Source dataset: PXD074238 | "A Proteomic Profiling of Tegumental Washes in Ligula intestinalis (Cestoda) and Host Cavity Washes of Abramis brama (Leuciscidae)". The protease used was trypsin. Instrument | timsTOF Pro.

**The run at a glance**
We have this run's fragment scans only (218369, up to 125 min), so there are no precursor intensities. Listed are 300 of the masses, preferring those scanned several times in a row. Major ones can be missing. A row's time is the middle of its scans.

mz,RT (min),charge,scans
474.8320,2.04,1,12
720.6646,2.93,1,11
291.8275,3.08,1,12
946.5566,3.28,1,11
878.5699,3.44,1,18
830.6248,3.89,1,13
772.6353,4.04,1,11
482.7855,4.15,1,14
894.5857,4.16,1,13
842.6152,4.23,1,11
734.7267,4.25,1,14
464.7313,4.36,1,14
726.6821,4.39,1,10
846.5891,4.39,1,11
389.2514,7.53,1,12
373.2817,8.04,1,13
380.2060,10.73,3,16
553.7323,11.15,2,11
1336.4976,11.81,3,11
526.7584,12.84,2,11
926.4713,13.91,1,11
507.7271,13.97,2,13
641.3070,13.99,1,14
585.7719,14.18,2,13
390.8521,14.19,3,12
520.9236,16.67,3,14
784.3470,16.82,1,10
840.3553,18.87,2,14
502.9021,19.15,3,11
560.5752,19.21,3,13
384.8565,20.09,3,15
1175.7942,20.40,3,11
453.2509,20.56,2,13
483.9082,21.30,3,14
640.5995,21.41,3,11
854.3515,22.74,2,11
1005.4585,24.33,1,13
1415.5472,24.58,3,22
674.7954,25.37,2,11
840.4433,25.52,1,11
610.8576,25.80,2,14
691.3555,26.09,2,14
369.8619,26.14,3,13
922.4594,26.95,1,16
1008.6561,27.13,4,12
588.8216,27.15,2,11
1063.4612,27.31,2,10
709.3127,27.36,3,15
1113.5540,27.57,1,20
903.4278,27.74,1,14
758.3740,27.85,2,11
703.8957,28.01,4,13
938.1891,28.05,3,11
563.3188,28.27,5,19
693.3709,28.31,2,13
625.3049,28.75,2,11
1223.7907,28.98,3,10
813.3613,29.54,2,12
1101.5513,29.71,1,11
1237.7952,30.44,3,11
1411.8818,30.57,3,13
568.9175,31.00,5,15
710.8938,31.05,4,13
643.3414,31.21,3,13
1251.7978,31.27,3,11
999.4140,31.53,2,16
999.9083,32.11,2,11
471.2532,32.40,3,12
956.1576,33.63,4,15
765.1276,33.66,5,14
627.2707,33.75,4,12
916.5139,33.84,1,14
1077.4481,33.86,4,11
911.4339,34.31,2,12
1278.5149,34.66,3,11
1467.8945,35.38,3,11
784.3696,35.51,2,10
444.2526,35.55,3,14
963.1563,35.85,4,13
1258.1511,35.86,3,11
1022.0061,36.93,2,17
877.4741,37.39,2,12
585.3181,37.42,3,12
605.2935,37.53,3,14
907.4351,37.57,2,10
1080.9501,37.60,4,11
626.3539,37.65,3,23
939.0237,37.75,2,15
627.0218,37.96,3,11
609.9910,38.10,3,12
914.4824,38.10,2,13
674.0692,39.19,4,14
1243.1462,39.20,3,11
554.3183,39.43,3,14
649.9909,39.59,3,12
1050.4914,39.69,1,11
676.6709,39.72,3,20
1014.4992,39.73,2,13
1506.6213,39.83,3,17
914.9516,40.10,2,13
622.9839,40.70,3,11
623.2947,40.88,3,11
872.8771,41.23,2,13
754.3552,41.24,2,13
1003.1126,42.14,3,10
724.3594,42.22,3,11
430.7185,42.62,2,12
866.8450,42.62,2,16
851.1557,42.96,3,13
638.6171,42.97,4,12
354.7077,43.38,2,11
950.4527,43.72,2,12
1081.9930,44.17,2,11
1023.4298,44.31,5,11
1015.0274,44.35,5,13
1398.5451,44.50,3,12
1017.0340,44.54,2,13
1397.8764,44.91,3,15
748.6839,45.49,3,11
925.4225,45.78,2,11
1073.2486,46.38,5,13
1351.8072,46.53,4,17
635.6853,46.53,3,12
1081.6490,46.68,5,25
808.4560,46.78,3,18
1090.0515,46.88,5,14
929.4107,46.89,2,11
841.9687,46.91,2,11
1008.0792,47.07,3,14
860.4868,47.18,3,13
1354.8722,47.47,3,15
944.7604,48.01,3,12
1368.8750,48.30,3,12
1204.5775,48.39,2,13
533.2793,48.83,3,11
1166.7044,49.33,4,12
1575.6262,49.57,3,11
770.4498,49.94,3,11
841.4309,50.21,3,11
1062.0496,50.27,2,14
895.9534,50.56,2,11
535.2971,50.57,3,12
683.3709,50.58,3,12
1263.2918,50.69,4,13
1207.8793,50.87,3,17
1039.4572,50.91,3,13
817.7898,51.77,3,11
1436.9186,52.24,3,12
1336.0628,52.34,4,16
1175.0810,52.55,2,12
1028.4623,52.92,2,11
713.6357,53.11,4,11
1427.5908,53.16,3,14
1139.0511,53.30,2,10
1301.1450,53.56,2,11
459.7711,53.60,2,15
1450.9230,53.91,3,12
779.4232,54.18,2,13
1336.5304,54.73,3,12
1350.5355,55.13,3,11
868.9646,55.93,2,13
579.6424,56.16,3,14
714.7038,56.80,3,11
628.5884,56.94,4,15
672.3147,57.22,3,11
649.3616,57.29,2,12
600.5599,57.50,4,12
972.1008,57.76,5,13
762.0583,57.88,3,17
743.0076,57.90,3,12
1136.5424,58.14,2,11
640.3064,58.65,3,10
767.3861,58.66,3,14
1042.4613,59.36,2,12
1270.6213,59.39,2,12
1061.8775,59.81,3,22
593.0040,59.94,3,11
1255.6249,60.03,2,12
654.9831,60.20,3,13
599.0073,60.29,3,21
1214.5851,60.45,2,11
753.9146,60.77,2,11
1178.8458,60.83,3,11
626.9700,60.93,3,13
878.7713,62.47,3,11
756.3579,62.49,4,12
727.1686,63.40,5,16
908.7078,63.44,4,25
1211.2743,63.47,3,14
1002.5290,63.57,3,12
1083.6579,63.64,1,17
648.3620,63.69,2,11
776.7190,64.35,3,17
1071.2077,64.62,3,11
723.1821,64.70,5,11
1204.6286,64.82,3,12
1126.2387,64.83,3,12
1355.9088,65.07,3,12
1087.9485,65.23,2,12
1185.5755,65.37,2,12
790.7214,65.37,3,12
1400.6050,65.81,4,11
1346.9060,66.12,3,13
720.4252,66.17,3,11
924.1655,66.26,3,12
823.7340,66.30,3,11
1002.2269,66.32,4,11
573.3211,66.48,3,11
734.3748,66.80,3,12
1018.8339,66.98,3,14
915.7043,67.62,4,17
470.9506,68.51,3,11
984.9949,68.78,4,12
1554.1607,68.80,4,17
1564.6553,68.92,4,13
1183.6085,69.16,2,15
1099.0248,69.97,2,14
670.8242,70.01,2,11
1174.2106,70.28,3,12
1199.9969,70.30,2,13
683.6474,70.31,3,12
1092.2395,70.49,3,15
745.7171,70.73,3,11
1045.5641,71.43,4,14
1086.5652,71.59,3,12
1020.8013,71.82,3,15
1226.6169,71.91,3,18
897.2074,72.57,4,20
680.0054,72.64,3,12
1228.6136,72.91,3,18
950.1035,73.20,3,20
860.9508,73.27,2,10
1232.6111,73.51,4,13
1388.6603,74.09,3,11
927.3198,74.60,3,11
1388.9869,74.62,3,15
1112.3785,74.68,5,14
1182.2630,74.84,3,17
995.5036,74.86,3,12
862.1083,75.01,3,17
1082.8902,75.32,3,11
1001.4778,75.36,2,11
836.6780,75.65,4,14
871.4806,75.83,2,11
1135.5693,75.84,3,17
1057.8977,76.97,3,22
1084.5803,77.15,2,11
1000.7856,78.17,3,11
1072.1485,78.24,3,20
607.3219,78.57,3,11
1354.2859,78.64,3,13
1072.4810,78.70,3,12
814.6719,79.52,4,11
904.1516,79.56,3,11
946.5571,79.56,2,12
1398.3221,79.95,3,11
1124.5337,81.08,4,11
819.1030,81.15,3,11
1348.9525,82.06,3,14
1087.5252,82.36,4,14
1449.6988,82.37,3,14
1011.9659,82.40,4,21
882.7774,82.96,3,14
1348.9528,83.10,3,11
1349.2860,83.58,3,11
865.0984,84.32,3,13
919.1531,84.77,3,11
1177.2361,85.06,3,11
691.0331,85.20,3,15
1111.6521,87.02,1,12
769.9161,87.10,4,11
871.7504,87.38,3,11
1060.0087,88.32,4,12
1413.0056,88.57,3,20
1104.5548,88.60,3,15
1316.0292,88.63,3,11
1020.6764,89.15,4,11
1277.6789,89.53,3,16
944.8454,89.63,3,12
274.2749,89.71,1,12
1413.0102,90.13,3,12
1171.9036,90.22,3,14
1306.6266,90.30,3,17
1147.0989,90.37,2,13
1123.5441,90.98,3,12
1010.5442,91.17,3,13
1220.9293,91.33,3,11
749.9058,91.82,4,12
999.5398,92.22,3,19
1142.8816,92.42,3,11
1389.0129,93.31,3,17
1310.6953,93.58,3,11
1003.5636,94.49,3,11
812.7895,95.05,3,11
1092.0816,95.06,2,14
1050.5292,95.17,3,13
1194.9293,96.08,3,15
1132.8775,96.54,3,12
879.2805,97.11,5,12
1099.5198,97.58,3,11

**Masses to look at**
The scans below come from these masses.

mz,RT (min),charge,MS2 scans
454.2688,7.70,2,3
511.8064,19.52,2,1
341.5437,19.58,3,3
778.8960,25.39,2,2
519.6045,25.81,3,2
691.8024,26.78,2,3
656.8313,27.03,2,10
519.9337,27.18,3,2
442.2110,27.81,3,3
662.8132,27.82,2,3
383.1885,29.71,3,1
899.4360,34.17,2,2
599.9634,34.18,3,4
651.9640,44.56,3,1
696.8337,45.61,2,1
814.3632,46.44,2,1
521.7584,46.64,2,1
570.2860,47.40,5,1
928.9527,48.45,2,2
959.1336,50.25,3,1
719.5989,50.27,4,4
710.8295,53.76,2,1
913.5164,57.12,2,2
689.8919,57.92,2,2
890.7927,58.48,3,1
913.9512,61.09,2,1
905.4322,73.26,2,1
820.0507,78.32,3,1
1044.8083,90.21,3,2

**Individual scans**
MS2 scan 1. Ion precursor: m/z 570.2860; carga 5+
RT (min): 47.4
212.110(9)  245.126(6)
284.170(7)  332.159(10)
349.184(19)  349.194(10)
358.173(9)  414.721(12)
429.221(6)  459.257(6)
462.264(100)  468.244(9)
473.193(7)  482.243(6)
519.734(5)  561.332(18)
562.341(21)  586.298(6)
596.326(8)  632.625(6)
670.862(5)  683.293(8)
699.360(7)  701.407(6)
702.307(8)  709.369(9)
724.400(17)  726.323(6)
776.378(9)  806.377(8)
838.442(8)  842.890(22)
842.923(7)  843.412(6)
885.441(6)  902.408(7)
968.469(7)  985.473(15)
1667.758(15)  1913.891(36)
Putative IDs:
1. HKTDLNFENLKGGDDLDPNYVLSSR	confident
Fragment assignments: y3 349.18, y4 462.26, y5 561.33, y6 724.40, y7 838.44, y8^2 468.24, b4 482.24, b6 709.37, b8 985.47, b11^2 670.86, b12^2 699.36, b15^2 842.89, y2-NH3 245.13, y3-NH3 332.16, b3-H2O 349.19, b14-H2O^2 776.38, b15-NH3 1667.76, KGGD internal 358.17

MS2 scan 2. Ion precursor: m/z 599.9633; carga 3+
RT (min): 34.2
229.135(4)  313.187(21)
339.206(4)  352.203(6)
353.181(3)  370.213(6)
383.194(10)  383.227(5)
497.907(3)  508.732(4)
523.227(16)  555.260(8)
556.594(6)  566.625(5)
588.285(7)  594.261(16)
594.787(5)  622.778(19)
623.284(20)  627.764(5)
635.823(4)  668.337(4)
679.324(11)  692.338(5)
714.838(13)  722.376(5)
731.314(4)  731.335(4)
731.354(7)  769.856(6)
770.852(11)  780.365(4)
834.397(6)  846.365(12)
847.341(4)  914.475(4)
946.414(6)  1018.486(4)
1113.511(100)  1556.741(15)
Putative IDs:
1. LQQALMPAVDHATC[+57.0215]SR	confident
Fragment assignments: y4 523.23, y5 594.26, y6 731.34, y7 846.37, y9^2 508.73, y10 1113.51, y11^2 622.78, y12^2 679.32, y13^2 714.84, y14 1556.74, b3 370.21, y14-H2O^2 769.86, y15-NH3^2 834.40, b3-H2O 352.20, b3-NH3 353.18, b6-NH3 668.34, QAL internal 313.19, PAVD internal 383.19, y11^2+i 623.28

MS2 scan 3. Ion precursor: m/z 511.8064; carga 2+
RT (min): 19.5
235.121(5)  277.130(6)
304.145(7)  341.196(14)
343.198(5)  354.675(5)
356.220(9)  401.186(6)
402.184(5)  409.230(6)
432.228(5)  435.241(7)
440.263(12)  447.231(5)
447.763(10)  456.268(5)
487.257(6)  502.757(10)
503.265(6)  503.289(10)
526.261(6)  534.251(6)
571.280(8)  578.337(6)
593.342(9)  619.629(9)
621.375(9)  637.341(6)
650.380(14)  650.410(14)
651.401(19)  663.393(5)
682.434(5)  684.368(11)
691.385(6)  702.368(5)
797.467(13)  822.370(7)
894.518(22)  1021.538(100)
Putative IDs:
1. KPFPIVHGK	confident
Fragment assignments: y3 341.20, y4 440.26, y6 650.41, y7 797.47, y8 894.52, y8^2 447.76, b6 682.43, p-NH3^2 503.29

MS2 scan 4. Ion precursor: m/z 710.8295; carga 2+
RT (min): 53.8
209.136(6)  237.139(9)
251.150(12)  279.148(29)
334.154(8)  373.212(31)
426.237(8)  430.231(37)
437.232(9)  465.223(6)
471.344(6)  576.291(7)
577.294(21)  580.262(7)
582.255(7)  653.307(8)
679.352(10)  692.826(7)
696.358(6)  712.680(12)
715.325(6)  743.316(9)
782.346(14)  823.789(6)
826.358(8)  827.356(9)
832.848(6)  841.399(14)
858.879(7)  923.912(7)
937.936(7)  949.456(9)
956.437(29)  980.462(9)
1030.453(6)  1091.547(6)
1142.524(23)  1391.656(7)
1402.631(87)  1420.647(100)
Putative IDs:
1. [+27.9949]-HLWDYTFGPEK	leaning
Fragment assignments: y3 373.21, y4 430.23, y5 577.29, y7 841.40, y8 956.44, y9 1142.52, b2 279.15, b3 465.22, b4 580.26, b5 743.32, b6-H2O 826.36, b8-H2O 1030.45, a2 251.15, a3 437.23, a5 715.33, p 1420.65, b6-H2O+i 827.36

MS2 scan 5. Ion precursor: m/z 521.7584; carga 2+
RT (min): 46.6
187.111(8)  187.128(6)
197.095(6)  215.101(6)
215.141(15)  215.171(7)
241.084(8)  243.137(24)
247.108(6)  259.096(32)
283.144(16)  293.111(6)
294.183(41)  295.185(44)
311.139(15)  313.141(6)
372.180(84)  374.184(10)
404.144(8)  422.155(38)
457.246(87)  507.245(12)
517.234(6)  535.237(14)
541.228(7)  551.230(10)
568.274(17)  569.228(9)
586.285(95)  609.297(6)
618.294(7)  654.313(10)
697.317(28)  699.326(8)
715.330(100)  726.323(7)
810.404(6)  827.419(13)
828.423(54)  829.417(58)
Putative IDs:
1. DVIEEYFK	fairly confident
Fragment assignments: y2 294.18, y3 457.25, y4 586.29, y5 715.33, y6 828.42, b2 215.10, y4-H2O 568.27, y5-H2O 697.32, y6-H2O 810.40, b2-H2O 197.10, a2 187.11, IE-CO internal 215.14, IE internal 243.14, YF-CO internal 283.14, EY internal 293.11, YF internal 311.14, IEE internal 372.18, EEY-H2O internal 404.14, EEY internal 422.16, IEEY internal 535.24, EEYF internal 569.23

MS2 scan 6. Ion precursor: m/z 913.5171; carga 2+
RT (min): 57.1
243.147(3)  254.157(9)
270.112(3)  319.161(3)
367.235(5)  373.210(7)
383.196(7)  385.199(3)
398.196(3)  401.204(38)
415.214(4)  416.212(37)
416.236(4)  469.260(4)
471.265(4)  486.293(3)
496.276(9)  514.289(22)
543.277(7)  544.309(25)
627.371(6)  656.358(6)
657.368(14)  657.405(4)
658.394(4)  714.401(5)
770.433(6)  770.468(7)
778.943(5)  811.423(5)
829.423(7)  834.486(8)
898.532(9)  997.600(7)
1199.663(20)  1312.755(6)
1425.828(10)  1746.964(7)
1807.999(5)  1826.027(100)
Putative IDs:
1. GTIEILSDVQLIKPGDK	confident
Fragment assignments: y3 319.16, y4 416.21, y5 544.31, y6 657.41, y7 770.47, y8 898.53, y9 997.60, y11 1199.66, y12 1312.76, y13 1425.83, y15^2 834.49, b4 401.20, b5 514.29, b6 627.37, b7 714.40, b8 829.42, y4-H2O 398.20, b4-H2O 383.20, b5-H2O 496.28, b8-H2O 811.42, a4 373.21, a5 486.29, p 1826.03

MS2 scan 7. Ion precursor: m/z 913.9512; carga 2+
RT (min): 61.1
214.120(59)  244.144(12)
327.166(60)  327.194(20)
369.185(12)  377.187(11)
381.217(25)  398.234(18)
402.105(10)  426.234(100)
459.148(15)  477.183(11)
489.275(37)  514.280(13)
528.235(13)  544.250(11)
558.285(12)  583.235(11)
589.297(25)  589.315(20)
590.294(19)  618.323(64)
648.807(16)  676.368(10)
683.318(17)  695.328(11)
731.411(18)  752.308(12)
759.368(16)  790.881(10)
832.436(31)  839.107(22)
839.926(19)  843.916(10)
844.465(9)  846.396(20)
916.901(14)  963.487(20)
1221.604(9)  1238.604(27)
Putative IDs:
1. [+42.0106]-AVNVYSTSMTIENLSR	confident
Fragment assignments: y4 489.28, y5 618.32, y6 731.41, y7 832.44, y8 963.49, y11 1238.60, b3 327.17, b4 426.23, b5 589.30, y2-H2O 244.14, b7-H2O 759.37, b8-H2O 846.40, VN internal 214.12

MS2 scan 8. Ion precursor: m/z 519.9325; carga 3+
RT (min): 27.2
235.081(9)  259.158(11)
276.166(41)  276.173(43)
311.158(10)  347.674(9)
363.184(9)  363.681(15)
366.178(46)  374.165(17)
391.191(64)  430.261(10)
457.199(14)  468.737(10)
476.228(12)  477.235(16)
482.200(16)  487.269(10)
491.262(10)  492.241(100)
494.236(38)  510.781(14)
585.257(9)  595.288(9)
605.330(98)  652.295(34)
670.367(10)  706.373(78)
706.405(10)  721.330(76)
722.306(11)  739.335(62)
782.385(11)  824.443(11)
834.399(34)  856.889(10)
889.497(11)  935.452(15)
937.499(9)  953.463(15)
Putative IDs:
1. LDHQTGSLTITN[+0.9840]TR	confident
Fragment assignments: y2 276.17, y3 391.19, y4 492.24, y5 605.33, y6 706.37, b3 366.18, b4 494.24, b5 595.29, b6 652.30, b7 739.34, b9 953.46, b9^2 477.24, y3-NH3 374.17, b4-H2O 476.23, b7-H2O 721.33, b7-NH3 722.31, b8-H2O 834.40, b9-H2O 935.45, DHQT internal 482.20

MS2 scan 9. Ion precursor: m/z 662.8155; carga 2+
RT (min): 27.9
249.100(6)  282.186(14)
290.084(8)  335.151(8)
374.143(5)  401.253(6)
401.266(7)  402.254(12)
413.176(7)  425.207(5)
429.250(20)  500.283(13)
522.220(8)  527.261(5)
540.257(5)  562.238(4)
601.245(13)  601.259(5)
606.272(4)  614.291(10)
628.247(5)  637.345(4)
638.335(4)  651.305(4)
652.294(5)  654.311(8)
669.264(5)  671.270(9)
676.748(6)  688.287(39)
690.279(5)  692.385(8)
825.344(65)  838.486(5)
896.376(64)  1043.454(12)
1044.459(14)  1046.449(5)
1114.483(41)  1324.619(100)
Putative IDs:
1. PLAFAHSHEC[+57.0215]R	confident
Fragment assignments: y2 335.15, y4 601.25, y5 688.29, y6 825.34, y6^2 413.18, y7 896.38, y8 1043.45, y8^2 522.22, y9 1114.48, y10^2 614.29, b3 282.19, b4 429.25, b5 500.28, b6 637.35, a4 401.25, p-NH3^2 654.31, p 1324.62, y8+i 1044.46

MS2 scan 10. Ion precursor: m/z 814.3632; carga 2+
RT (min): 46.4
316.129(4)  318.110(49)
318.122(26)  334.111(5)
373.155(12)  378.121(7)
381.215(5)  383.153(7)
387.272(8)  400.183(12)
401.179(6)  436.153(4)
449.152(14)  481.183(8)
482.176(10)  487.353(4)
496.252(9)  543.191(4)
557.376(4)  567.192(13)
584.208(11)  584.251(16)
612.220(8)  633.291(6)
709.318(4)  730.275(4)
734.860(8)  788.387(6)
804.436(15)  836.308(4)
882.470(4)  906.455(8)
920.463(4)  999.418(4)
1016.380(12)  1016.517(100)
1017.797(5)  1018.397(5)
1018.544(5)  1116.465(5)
Putative IDs:
1. AMDMYPDSC[+57.0215]AVLVR	fairly confident
Fragment assignments: y3 387.27, y5 557.38, y7 804.44, y9 1016.52, b3 318.11, b4 449.15, b5 612.22

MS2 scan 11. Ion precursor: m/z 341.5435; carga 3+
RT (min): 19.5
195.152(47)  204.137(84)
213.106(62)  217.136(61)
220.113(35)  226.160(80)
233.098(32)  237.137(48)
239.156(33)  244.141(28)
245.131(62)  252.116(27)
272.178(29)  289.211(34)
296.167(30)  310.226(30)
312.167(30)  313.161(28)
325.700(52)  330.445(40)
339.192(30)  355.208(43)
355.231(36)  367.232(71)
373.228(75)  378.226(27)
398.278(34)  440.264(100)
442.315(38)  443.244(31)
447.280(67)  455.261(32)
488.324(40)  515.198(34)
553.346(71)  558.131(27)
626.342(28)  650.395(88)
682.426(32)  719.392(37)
Same neutral mass as scan 3, in a different charge state and at about the same time. The peaks in common include that scan's b6, y4 and y6.
Putative IDs:
1. KPFPIVHGK	confident
Fragment assignments: y2 204.14, y4 440.26, y5 553.35, y6 650.40, y6^2 325.70, b3 373.23, b6 682.43, b3-H2O 355.21

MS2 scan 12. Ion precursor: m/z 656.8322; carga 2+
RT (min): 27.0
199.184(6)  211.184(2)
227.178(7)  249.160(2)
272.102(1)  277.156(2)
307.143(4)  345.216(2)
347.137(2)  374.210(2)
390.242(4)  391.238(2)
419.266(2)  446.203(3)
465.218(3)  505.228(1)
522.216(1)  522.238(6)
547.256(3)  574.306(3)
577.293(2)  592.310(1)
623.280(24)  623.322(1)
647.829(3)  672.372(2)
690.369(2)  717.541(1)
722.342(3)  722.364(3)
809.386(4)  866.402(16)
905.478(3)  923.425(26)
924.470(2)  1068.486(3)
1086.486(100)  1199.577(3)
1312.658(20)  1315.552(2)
Putative IDs:
1. IIYGGSVTGGTC[+57.0215]K	confident
Fragment assignments: y2 307.14, y4 465.22, y5 522.24, y6 623.28, y7 722.34, y8 809.39, y9 866.40, y10 923.43, y11 1086.49, y12 1199.58, b2 227.18, b3 390.24, b7 690.37, b10 905.48, y11-H2O 1068.49, b7-H2O 672.37, a2 199.18, p-H2O^2 647.83, p 1312.66, IY-CO internal 249.16, IY internal 277.16

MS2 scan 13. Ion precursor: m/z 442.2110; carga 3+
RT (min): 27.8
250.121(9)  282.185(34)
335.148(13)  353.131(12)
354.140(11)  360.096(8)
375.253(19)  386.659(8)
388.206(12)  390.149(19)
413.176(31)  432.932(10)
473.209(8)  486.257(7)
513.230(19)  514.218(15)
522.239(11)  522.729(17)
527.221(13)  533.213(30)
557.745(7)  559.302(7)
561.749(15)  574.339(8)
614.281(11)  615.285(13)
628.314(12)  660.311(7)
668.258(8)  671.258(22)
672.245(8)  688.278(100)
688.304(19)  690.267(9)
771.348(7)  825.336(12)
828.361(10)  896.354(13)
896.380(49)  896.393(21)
Same neutral mass as scan 9, in a different charge state and at about the same time. Recurring here: that scan's b3, y2, y5, y6, y6^2, y7 and y10^2.
Putative IDs:
1. PLAFAHSHEC[+57.0215]R	confident
Fragment assignments: y2 335.15, y5 688.28, y6 825.34, y6^2 413.18, y7 896.38, y9^2 557.75, y10^2 614.28, b3 282.19, y5-NH3 671.26, y8-H2O^2 513.23, SHE internal 354.14

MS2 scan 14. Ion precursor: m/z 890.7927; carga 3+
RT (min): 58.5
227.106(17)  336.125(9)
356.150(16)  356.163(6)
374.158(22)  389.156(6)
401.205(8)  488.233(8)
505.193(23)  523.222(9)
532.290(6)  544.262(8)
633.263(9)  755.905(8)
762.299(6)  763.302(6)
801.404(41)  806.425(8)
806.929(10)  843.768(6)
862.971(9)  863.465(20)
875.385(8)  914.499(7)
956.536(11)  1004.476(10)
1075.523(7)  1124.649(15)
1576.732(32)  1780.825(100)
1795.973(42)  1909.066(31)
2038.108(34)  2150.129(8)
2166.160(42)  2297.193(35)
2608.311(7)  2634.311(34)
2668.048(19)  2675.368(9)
Putative IDs:
1. [+42.0106]-TTEMQEIAITEEKPLLPGQSDAVK	fairly confident
Fragment assignments: y8 801.40, y8^2 401.21, y9 914.50, y11 1124.65, y14^2 755.91, y15^2 806.43, y16^2 862.97, y17 1795.97, y18 1909.07, y19 2038.11, y20 2166.16, y21 2297.19, b3 374.16, b4 505.19, b5 633.26, b6 762.30, b7 875.39, b2-H2O 227.11, b3-H2O 356.15, TEEK internal 488.23, y15^2+i 806.93

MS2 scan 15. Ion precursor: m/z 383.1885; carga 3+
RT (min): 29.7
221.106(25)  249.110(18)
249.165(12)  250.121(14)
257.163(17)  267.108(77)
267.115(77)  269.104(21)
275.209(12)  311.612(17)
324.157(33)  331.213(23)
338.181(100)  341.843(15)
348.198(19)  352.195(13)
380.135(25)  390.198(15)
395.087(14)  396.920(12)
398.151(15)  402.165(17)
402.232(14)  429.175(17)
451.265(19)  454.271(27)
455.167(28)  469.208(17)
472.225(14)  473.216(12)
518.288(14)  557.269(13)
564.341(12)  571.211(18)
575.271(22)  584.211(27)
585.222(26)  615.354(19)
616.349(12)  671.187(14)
Putative IDs:
1. EHMGEILYR	confident
Fragment assignments: y2 338.18, y3 451.27, b2 267.11, b3 398.15, b4 455.17, b5 584.21, b3-H2O 380.14

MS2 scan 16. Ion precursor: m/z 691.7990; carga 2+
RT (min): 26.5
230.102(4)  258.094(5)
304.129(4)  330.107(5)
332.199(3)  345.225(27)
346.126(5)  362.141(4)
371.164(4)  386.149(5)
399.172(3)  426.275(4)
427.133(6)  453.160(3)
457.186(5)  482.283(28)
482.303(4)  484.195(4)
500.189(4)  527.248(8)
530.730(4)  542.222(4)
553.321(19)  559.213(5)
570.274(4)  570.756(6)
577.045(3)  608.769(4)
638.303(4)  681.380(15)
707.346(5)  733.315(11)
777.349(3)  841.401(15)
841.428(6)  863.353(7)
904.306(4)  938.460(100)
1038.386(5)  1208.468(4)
Putative IDs:
1. C[+39.9949]VSDPC[+57.0215]QAHAVR	leaning
Fragment assignments: y3 345.23, y4 482.28, y5 553.32, y6 681.38, y7 841.40, y8 938.46, y9^2 527.25, y10^2 570.76, b3 330.11, b9 1038.39, b11 1208.47, b4-H2O 427.13, PC[+57.0215]Q internal 386.15, PC[+57.0215]QA internal 457.19

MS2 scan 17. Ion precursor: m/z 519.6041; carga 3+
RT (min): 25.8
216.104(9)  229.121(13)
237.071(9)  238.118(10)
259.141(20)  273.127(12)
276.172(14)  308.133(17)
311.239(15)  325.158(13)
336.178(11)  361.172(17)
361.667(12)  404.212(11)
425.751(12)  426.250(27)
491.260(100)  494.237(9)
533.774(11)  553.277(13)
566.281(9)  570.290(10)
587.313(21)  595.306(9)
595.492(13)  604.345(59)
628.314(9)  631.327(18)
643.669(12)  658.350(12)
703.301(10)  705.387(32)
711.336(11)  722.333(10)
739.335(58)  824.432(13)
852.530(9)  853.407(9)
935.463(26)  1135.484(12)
Against scan 8, this peptide measures about 0.99 Da lighter. Shared peaks include scan 8's b4, b7 and y2. Moved by the same mass: that scan's y4 to 491.26, y5 to 604.35, y6 to 705.39.
Putative IDs:
1. LDHQTGSLTITNTR	confident
Fragment assignments: y2 276.17, y4 491.26, y5 604.35, y6 705.39, b2 229.12, b4 494.24, b7 739.34, b10^2 533.77, y2-NH3 259.14, y5-NH3 587.31, b7-H2O^2 361.17, b9-H2O 935.46

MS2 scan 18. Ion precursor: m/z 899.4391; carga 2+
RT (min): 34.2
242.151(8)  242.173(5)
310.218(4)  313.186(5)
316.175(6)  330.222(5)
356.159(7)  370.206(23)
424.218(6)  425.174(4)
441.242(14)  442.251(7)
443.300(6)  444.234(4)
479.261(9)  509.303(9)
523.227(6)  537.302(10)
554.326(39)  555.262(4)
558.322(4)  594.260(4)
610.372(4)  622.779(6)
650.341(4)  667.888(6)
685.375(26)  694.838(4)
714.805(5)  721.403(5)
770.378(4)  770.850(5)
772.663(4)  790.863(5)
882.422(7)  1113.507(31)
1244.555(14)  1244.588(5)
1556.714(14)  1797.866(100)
Same neutral mass as scan 2, in a different charge state and at about the same time. The peaks in common include that scan's b3, y4, y5, y10, y11^2 and y14.
Putative IDs:
1. LQQALMPAVDHATC[+57.0215]SR	fairly confident
Fragment assignments: y4 523.23, y5 594.26, y10 1113.51, y11 1244.56, y11^2 622.78, y14 1556.71, b2 242.15, b3 370.21, b4 441.24, b5 554.33, b6 685.38, b4-NH3 424.22, b5-NH3 537.30, p 1797.87, QAL internal 313.19, DHAT internal 425.17

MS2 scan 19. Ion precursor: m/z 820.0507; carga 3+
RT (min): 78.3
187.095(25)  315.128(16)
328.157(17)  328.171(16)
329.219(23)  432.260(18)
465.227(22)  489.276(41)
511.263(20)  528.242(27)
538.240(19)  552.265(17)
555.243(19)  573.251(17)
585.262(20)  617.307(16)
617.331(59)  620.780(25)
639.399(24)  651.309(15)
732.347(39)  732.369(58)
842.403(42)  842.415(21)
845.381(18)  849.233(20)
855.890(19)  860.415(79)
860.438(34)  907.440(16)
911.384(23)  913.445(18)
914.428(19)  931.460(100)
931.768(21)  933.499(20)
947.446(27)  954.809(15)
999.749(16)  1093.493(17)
Putative IDs:
1. EM[+15.9949]LDEVELFFGSLAQDQGSGLR isolated at M+1	fairly confident
Fragment assignments: y4 432.26, y5 489.28, y6 617.33, y7 732.37, y8 860.42, y9 931.46, y8-H2O 842.42, y9-H2O 913.45, y9-NH3 914.43, AQD internal 315.13

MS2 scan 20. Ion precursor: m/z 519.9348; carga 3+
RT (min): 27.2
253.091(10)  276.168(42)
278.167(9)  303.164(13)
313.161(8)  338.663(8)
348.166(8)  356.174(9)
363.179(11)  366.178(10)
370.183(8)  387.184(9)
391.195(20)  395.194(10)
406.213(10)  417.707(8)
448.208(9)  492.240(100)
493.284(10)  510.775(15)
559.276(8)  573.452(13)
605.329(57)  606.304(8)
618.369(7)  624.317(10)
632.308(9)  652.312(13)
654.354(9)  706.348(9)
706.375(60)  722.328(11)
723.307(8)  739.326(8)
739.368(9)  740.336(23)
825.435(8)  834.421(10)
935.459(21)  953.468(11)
The same precursor as scan 8 and at about the same time. Recurring here: that scan's b3, b7, b9, y2, y3, y4, y5 and y6.
Putative IDs:
1. LDHQTGSLTITN[+0.9840]TR	confident
Fragment assignments: y2 276.17, y3 391.20, y4 492.24, y5 605.33, y5^2 303.16, y6 706.38, b3 366.18, b6 652.31, b7 739.33, b9 953.47, b3-H2O 348.17, b8-H2O 834.42, b8-H2O^2 417.71, b9-H2O 935.46, DH internal 253.09

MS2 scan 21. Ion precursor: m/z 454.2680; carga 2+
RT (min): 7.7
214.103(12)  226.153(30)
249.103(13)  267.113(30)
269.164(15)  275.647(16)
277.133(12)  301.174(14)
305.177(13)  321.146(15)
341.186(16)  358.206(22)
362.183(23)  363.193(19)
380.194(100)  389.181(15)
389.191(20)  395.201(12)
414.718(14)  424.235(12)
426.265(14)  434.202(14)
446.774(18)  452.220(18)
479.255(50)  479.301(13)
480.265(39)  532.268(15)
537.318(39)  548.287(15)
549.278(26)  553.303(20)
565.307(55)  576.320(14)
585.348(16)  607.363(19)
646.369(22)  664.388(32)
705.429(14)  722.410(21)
Putative IDs:
1. HELVKGPK	fairly confident
Fragment assignments: b2 267.11, b3 380.19, b4 479.26, b5 607.36, b6 664.39, b2-H2O 249.10, b3-H2O 362.18, b6-H2O 646.37

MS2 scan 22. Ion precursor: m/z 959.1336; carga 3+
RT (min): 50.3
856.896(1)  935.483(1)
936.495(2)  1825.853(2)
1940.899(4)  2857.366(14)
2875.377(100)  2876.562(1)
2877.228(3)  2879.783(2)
Putative IDs:
1. [+27.9949]-HKTDLNFENLKGGDDLDPNYVLSSR	doubtful
Fragment assignments: y8 935.48, b15^2 856.90, b16 1825.85, b17 1940.90, p 2875.38

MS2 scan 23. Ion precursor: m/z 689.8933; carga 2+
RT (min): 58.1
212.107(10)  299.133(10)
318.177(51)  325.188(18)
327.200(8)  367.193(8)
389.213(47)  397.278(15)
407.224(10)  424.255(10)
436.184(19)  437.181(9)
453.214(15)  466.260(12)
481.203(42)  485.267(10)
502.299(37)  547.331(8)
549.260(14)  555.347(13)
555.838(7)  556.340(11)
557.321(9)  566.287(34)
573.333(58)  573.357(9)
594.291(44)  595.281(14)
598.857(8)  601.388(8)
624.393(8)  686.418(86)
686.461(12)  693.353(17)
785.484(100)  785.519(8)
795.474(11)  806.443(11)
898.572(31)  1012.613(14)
Putative IDs:
1. [-17.0265]-QASPNIVIALAGNK	confident
Fragment assignments: y3 318.18, y4 389.21, y5 502.30, y6 573.33, y7 686.42, y8 785.48, y9 898.57, y10 1012.61, y11^2 555.35, y12^2 598.86, b5 481.20, b6 594.29, b7 693.35, b8 806.44, y5-NH3 485.27, SPN internal 299.13, PNI internal 325.19, NIV internal 327.20, IVIA internal 397.28, PNIV internal 424.26

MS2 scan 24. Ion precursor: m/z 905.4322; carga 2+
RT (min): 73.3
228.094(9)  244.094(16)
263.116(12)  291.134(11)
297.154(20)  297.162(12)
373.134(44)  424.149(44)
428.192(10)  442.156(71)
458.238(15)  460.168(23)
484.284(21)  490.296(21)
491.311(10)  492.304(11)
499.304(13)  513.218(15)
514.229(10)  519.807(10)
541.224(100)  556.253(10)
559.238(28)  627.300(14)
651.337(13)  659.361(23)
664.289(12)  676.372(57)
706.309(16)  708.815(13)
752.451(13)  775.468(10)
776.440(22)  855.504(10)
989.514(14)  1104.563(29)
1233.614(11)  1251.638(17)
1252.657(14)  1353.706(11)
Putative IDs:
1. [+42.0106]-SDQSVFDVDVWTLTR	fairly confident
Fragment assignments: y4 490.30, y5 676.37, y9 1104.56, y10 1251.64, b3 373.13, b4 460.17, b5 559.24, b6 706.31, y5-NH3 659.36, y10-H2O 1233.61, b4-H2O 442.16, b5-H2O 541.22, DQ internal 244.09

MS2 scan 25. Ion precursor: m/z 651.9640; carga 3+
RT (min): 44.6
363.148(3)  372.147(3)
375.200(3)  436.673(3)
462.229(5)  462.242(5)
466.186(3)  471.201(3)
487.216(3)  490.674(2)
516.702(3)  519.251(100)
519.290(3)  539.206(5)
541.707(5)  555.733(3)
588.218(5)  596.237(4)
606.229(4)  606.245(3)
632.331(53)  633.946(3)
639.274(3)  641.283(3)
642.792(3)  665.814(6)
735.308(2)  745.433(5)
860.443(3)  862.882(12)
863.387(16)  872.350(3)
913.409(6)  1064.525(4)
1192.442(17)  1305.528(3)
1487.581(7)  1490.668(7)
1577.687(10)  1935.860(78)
Putative IDs:
1. QTFSC[+57.0215]HEGFVLT[+27.9949]GSAER	leaning
2. QTFSC[+57.0215]HEGFVT[+27.9949]LGSAER	doubtful
Two adjacent residues could be the other way round.
Fragment assignments under the best match: y3 375.20, y4 462.23, y5 519.25, y8 860.44, y10 1064.53, y12^2 665.81, y13 1490.67, y14 1577.69, y15^2 862.88, y16^2 913.41, b5-H2O 606.23, b6-H2O^2 372.15, b7-H2O 872.35, b7-H2O^2 436.67, b9-NH3^2 539.21, y15^2+i 863.39

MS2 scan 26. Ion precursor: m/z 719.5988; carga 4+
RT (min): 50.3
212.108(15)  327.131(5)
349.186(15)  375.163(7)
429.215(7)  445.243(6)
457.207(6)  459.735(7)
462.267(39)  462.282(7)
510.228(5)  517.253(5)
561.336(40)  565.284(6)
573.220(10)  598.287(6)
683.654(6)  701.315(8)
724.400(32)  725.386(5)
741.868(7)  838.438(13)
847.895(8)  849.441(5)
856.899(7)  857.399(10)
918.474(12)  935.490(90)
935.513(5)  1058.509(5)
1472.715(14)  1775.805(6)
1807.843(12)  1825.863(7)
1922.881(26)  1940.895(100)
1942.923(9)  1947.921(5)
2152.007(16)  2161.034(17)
Putative IDs:
1. [+27.9949]-HKTDLNFENLKGGDDLDPNYVLSSR	doubtful
Fragment assignments: y3 349.19, y4 462.27, y5 561.34, y6 724.40, y7 838.44, y8 935.49, b4 510.23, b13^2 741.87, b15^2 856.90, b16 1825.86, b17 1940.90, b19 2152.01, y4-NH3 445.24, y8-NH3 918.47, y8-NH3^2 459.74, y9-NH3^2 517.25, b15-H2O^2 847.90, b16-H2O 1807.84, b17-H2O 1922.88, DPN internal 327.13, PNY internal 375.16, b15^2+i 857.40

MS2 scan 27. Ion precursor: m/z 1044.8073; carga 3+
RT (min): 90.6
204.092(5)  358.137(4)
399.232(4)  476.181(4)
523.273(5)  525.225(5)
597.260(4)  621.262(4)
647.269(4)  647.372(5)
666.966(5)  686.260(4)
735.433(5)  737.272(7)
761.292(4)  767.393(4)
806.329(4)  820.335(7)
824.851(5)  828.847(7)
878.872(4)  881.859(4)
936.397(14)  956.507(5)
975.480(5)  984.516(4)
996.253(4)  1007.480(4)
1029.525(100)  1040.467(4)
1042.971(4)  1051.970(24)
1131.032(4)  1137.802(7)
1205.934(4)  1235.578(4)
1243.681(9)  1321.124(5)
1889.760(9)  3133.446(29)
Putative IDs: unidentified

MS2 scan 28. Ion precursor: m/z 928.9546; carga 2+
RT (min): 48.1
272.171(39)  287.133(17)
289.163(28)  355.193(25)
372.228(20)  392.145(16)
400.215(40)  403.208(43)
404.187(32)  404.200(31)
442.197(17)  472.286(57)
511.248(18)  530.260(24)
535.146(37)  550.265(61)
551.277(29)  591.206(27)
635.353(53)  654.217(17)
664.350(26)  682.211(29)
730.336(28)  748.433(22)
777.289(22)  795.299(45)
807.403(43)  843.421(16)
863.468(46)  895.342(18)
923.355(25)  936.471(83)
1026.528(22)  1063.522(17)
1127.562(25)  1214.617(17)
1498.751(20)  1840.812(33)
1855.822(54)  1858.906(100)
Putative IDs:
1. ATNLENSTYDLYSIPR	confident
Fragment assignments: y2 272.17, y4 472.29, y5 635.35, y6 748.43, y7 863.47, y8 1026.53, y9 1127.56, y10 1214.62, b3 287.13, b4 400.22, b7 730.34, b5-H2O 511.25

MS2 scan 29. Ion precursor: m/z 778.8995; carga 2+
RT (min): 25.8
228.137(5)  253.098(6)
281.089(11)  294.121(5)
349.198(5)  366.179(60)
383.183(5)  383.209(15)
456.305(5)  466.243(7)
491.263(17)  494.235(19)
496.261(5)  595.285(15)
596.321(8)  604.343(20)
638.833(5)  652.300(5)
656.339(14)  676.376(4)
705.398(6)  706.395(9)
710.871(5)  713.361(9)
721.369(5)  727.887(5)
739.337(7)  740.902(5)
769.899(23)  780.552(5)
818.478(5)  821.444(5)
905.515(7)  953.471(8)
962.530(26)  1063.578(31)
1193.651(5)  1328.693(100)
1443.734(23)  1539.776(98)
The same neutral mass as scan 17, at another charge and at about the same time. The peaks in common include that scan's b4, b7, y4, y5 and y6.
Putative IDs:
1. LDHQTGSLTITNTR	confident
Fragment assignments: y4 491.26, y5 604.34, y6 705.40, y7 818.48, y8 905.52, y9 962.53, y10 1063.58, y11^2 596.32, y12 1328.69, y13 1443.73, b3 366.18, b4 494.24, b5 595.29, b6 652.30, b7 739.34, b9 953.47, y12-NH3^2 656.34, y13-H2O^2 713.36, a4 466.24, p-H2O^2 769.90

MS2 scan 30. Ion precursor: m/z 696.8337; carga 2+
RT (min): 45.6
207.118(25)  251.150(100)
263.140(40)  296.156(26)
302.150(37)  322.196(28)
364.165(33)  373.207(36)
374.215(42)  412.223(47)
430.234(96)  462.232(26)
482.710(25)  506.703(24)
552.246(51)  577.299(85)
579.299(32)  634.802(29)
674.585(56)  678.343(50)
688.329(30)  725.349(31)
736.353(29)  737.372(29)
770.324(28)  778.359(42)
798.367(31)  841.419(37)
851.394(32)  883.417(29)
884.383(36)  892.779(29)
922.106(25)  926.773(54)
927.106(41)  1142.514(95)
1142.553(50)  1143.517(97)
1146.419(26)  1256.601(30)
Putative IDs:
1. HLWDYTFGPEK	confident
Fragment assignments: y3 373.21, y4 430.23, y5 577.30, y6 678.34, y7 841.42, y9 1142.51, b2 251.15, b4 552.25, y4-H2O 412.22, b6-H2O 798.37, p-NH3^2 688.33, FGP internal 302.15, y9+i 1143.52

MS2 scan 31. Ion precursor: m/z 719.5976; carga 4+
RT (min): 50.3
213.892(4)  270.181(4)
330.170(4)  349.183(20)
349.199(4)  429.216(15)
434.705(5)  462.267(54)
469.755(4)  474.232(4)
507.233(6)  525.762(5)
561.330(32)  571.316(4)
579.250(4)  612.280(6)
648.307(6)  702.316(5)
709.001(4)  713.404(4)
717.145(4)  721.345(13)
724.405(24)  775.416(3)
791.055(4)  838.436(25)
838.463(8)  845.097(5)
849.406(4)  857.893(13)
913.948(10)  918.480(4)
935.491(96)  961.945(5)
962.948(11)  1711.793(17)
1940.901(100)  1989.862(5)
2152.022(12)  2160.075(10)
Putative IDs:
1. [+27.9949]-HKTDLNFENLKGGDDLDPNYVLSSR	doubtful
Fragment assignments: y3 349.18, y4 462.27, y5 561.33, y6 724.41, y7 838.44, y8 935.49, y9^2 525.76, b8^2 507.23, b17 1940.90, b19 2152.02, y8-NH3 918.48, b10-NH3^2 612.28, b17-H2O^2 961.95, PNYV internal 474.23

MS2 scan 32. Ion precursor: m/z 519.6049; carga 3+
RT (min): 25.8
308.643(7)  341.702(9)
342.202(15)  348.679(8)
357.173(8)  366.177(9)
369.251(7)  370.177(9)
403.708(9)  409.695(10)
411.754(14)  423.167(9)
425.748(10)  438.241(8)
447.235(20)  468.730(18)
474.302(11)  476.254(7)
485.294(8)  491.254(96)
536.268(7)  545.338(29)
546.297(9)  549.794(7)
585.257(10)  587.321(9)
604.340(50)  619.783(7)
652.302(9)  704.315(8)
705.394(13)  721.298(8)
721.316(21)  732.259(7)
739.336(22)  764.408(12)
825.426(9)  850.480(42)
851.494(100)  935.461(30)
The same precursor as scan 17 and at about the same time. Recurring here: that scan's b7, y4, y5 and y6.
Putative IDs:
1. LDHQTGSLTITNTR	fairly confident
Fragment assignments: y4 491.25, y5 604.34, y6 705.39, b3 366.18, b6 652.30, b7 739.34, b7^2 370.18, y5-NH3 587.32, b7-H2O 721.32, b9-H2O 935.46, b9-NH3^2 468.73

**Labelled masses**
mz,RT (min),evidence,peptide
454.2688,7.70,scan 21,HELVKGPK
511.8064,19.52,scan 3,KPFPIVHGK
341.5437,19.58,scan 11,KPFPIVHGK
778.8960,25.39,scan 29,LDHQTGSLTITNTR
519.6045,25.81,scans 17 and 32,LDHQTGSLTITNTR
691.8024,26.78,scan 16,C[+39.9949]VSDPC[+57.0215]QAHAVR (uncertain)
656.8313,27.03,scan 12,IIYGGSVTGGTC[+57.0215]K
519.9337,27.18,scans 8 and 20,LDHQTGSLTITN[+0.9840]TR
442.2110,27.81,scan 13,PLAFAHSHEC[+57.0215]R
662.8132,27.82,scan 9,PLAFAHSHEC[+57.0215]R
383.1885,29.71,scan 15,EHMGEILYR
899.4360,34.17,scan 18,LQQALMPAVDHATC[+57.0215]SR
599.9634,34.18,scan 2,LQQALMPAVDHATC[+57.0215]SR
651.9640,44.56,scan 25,QTFSC[+57.0215]HEGFVLT[+27.9949]GSAER (uncertain)
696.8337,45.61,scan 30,HLWDYTFGPEK
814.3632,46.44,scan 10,AMDMYPDSC[+57.0215]AVLVR
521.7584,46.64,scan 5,DVIEEYFK
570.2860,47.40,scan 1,HKTDLNFENLKGGDDLDPNYVLSSR
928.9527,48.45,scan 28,ATNLENSTYDLYSIPR
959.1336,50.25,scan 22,[+27.9949]-HKTDLNFENLKGGDDLDPNYVLSSR (only a guess)
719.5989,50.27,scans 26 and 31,[+27.9949]-HKTDLNFENLKGGDDLDPNYVLSSR (only a guess)
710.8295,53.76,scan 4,[+27.9949]-HLWDYTFGPEK (uncertain)
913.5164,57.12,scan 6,GTIEILSDVQLIKPGDK
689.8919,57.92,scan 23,[-17.0265]-QASPNIVIALAGNK
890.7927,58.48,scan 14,[+42.0106]-TTEMQEIAITEEKPLLPGQSDAVK
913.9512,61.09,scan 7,[+42.0106]-AVNVYSTSMTIENLSR
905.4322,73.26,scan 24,[+42.0106]-SDQSVFDVDVWTLTR
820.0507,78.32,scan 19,EM[+15.9949]LDEVELFFGSLAQDQGSGLR isolated at M+1
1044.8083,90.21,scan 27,unassigned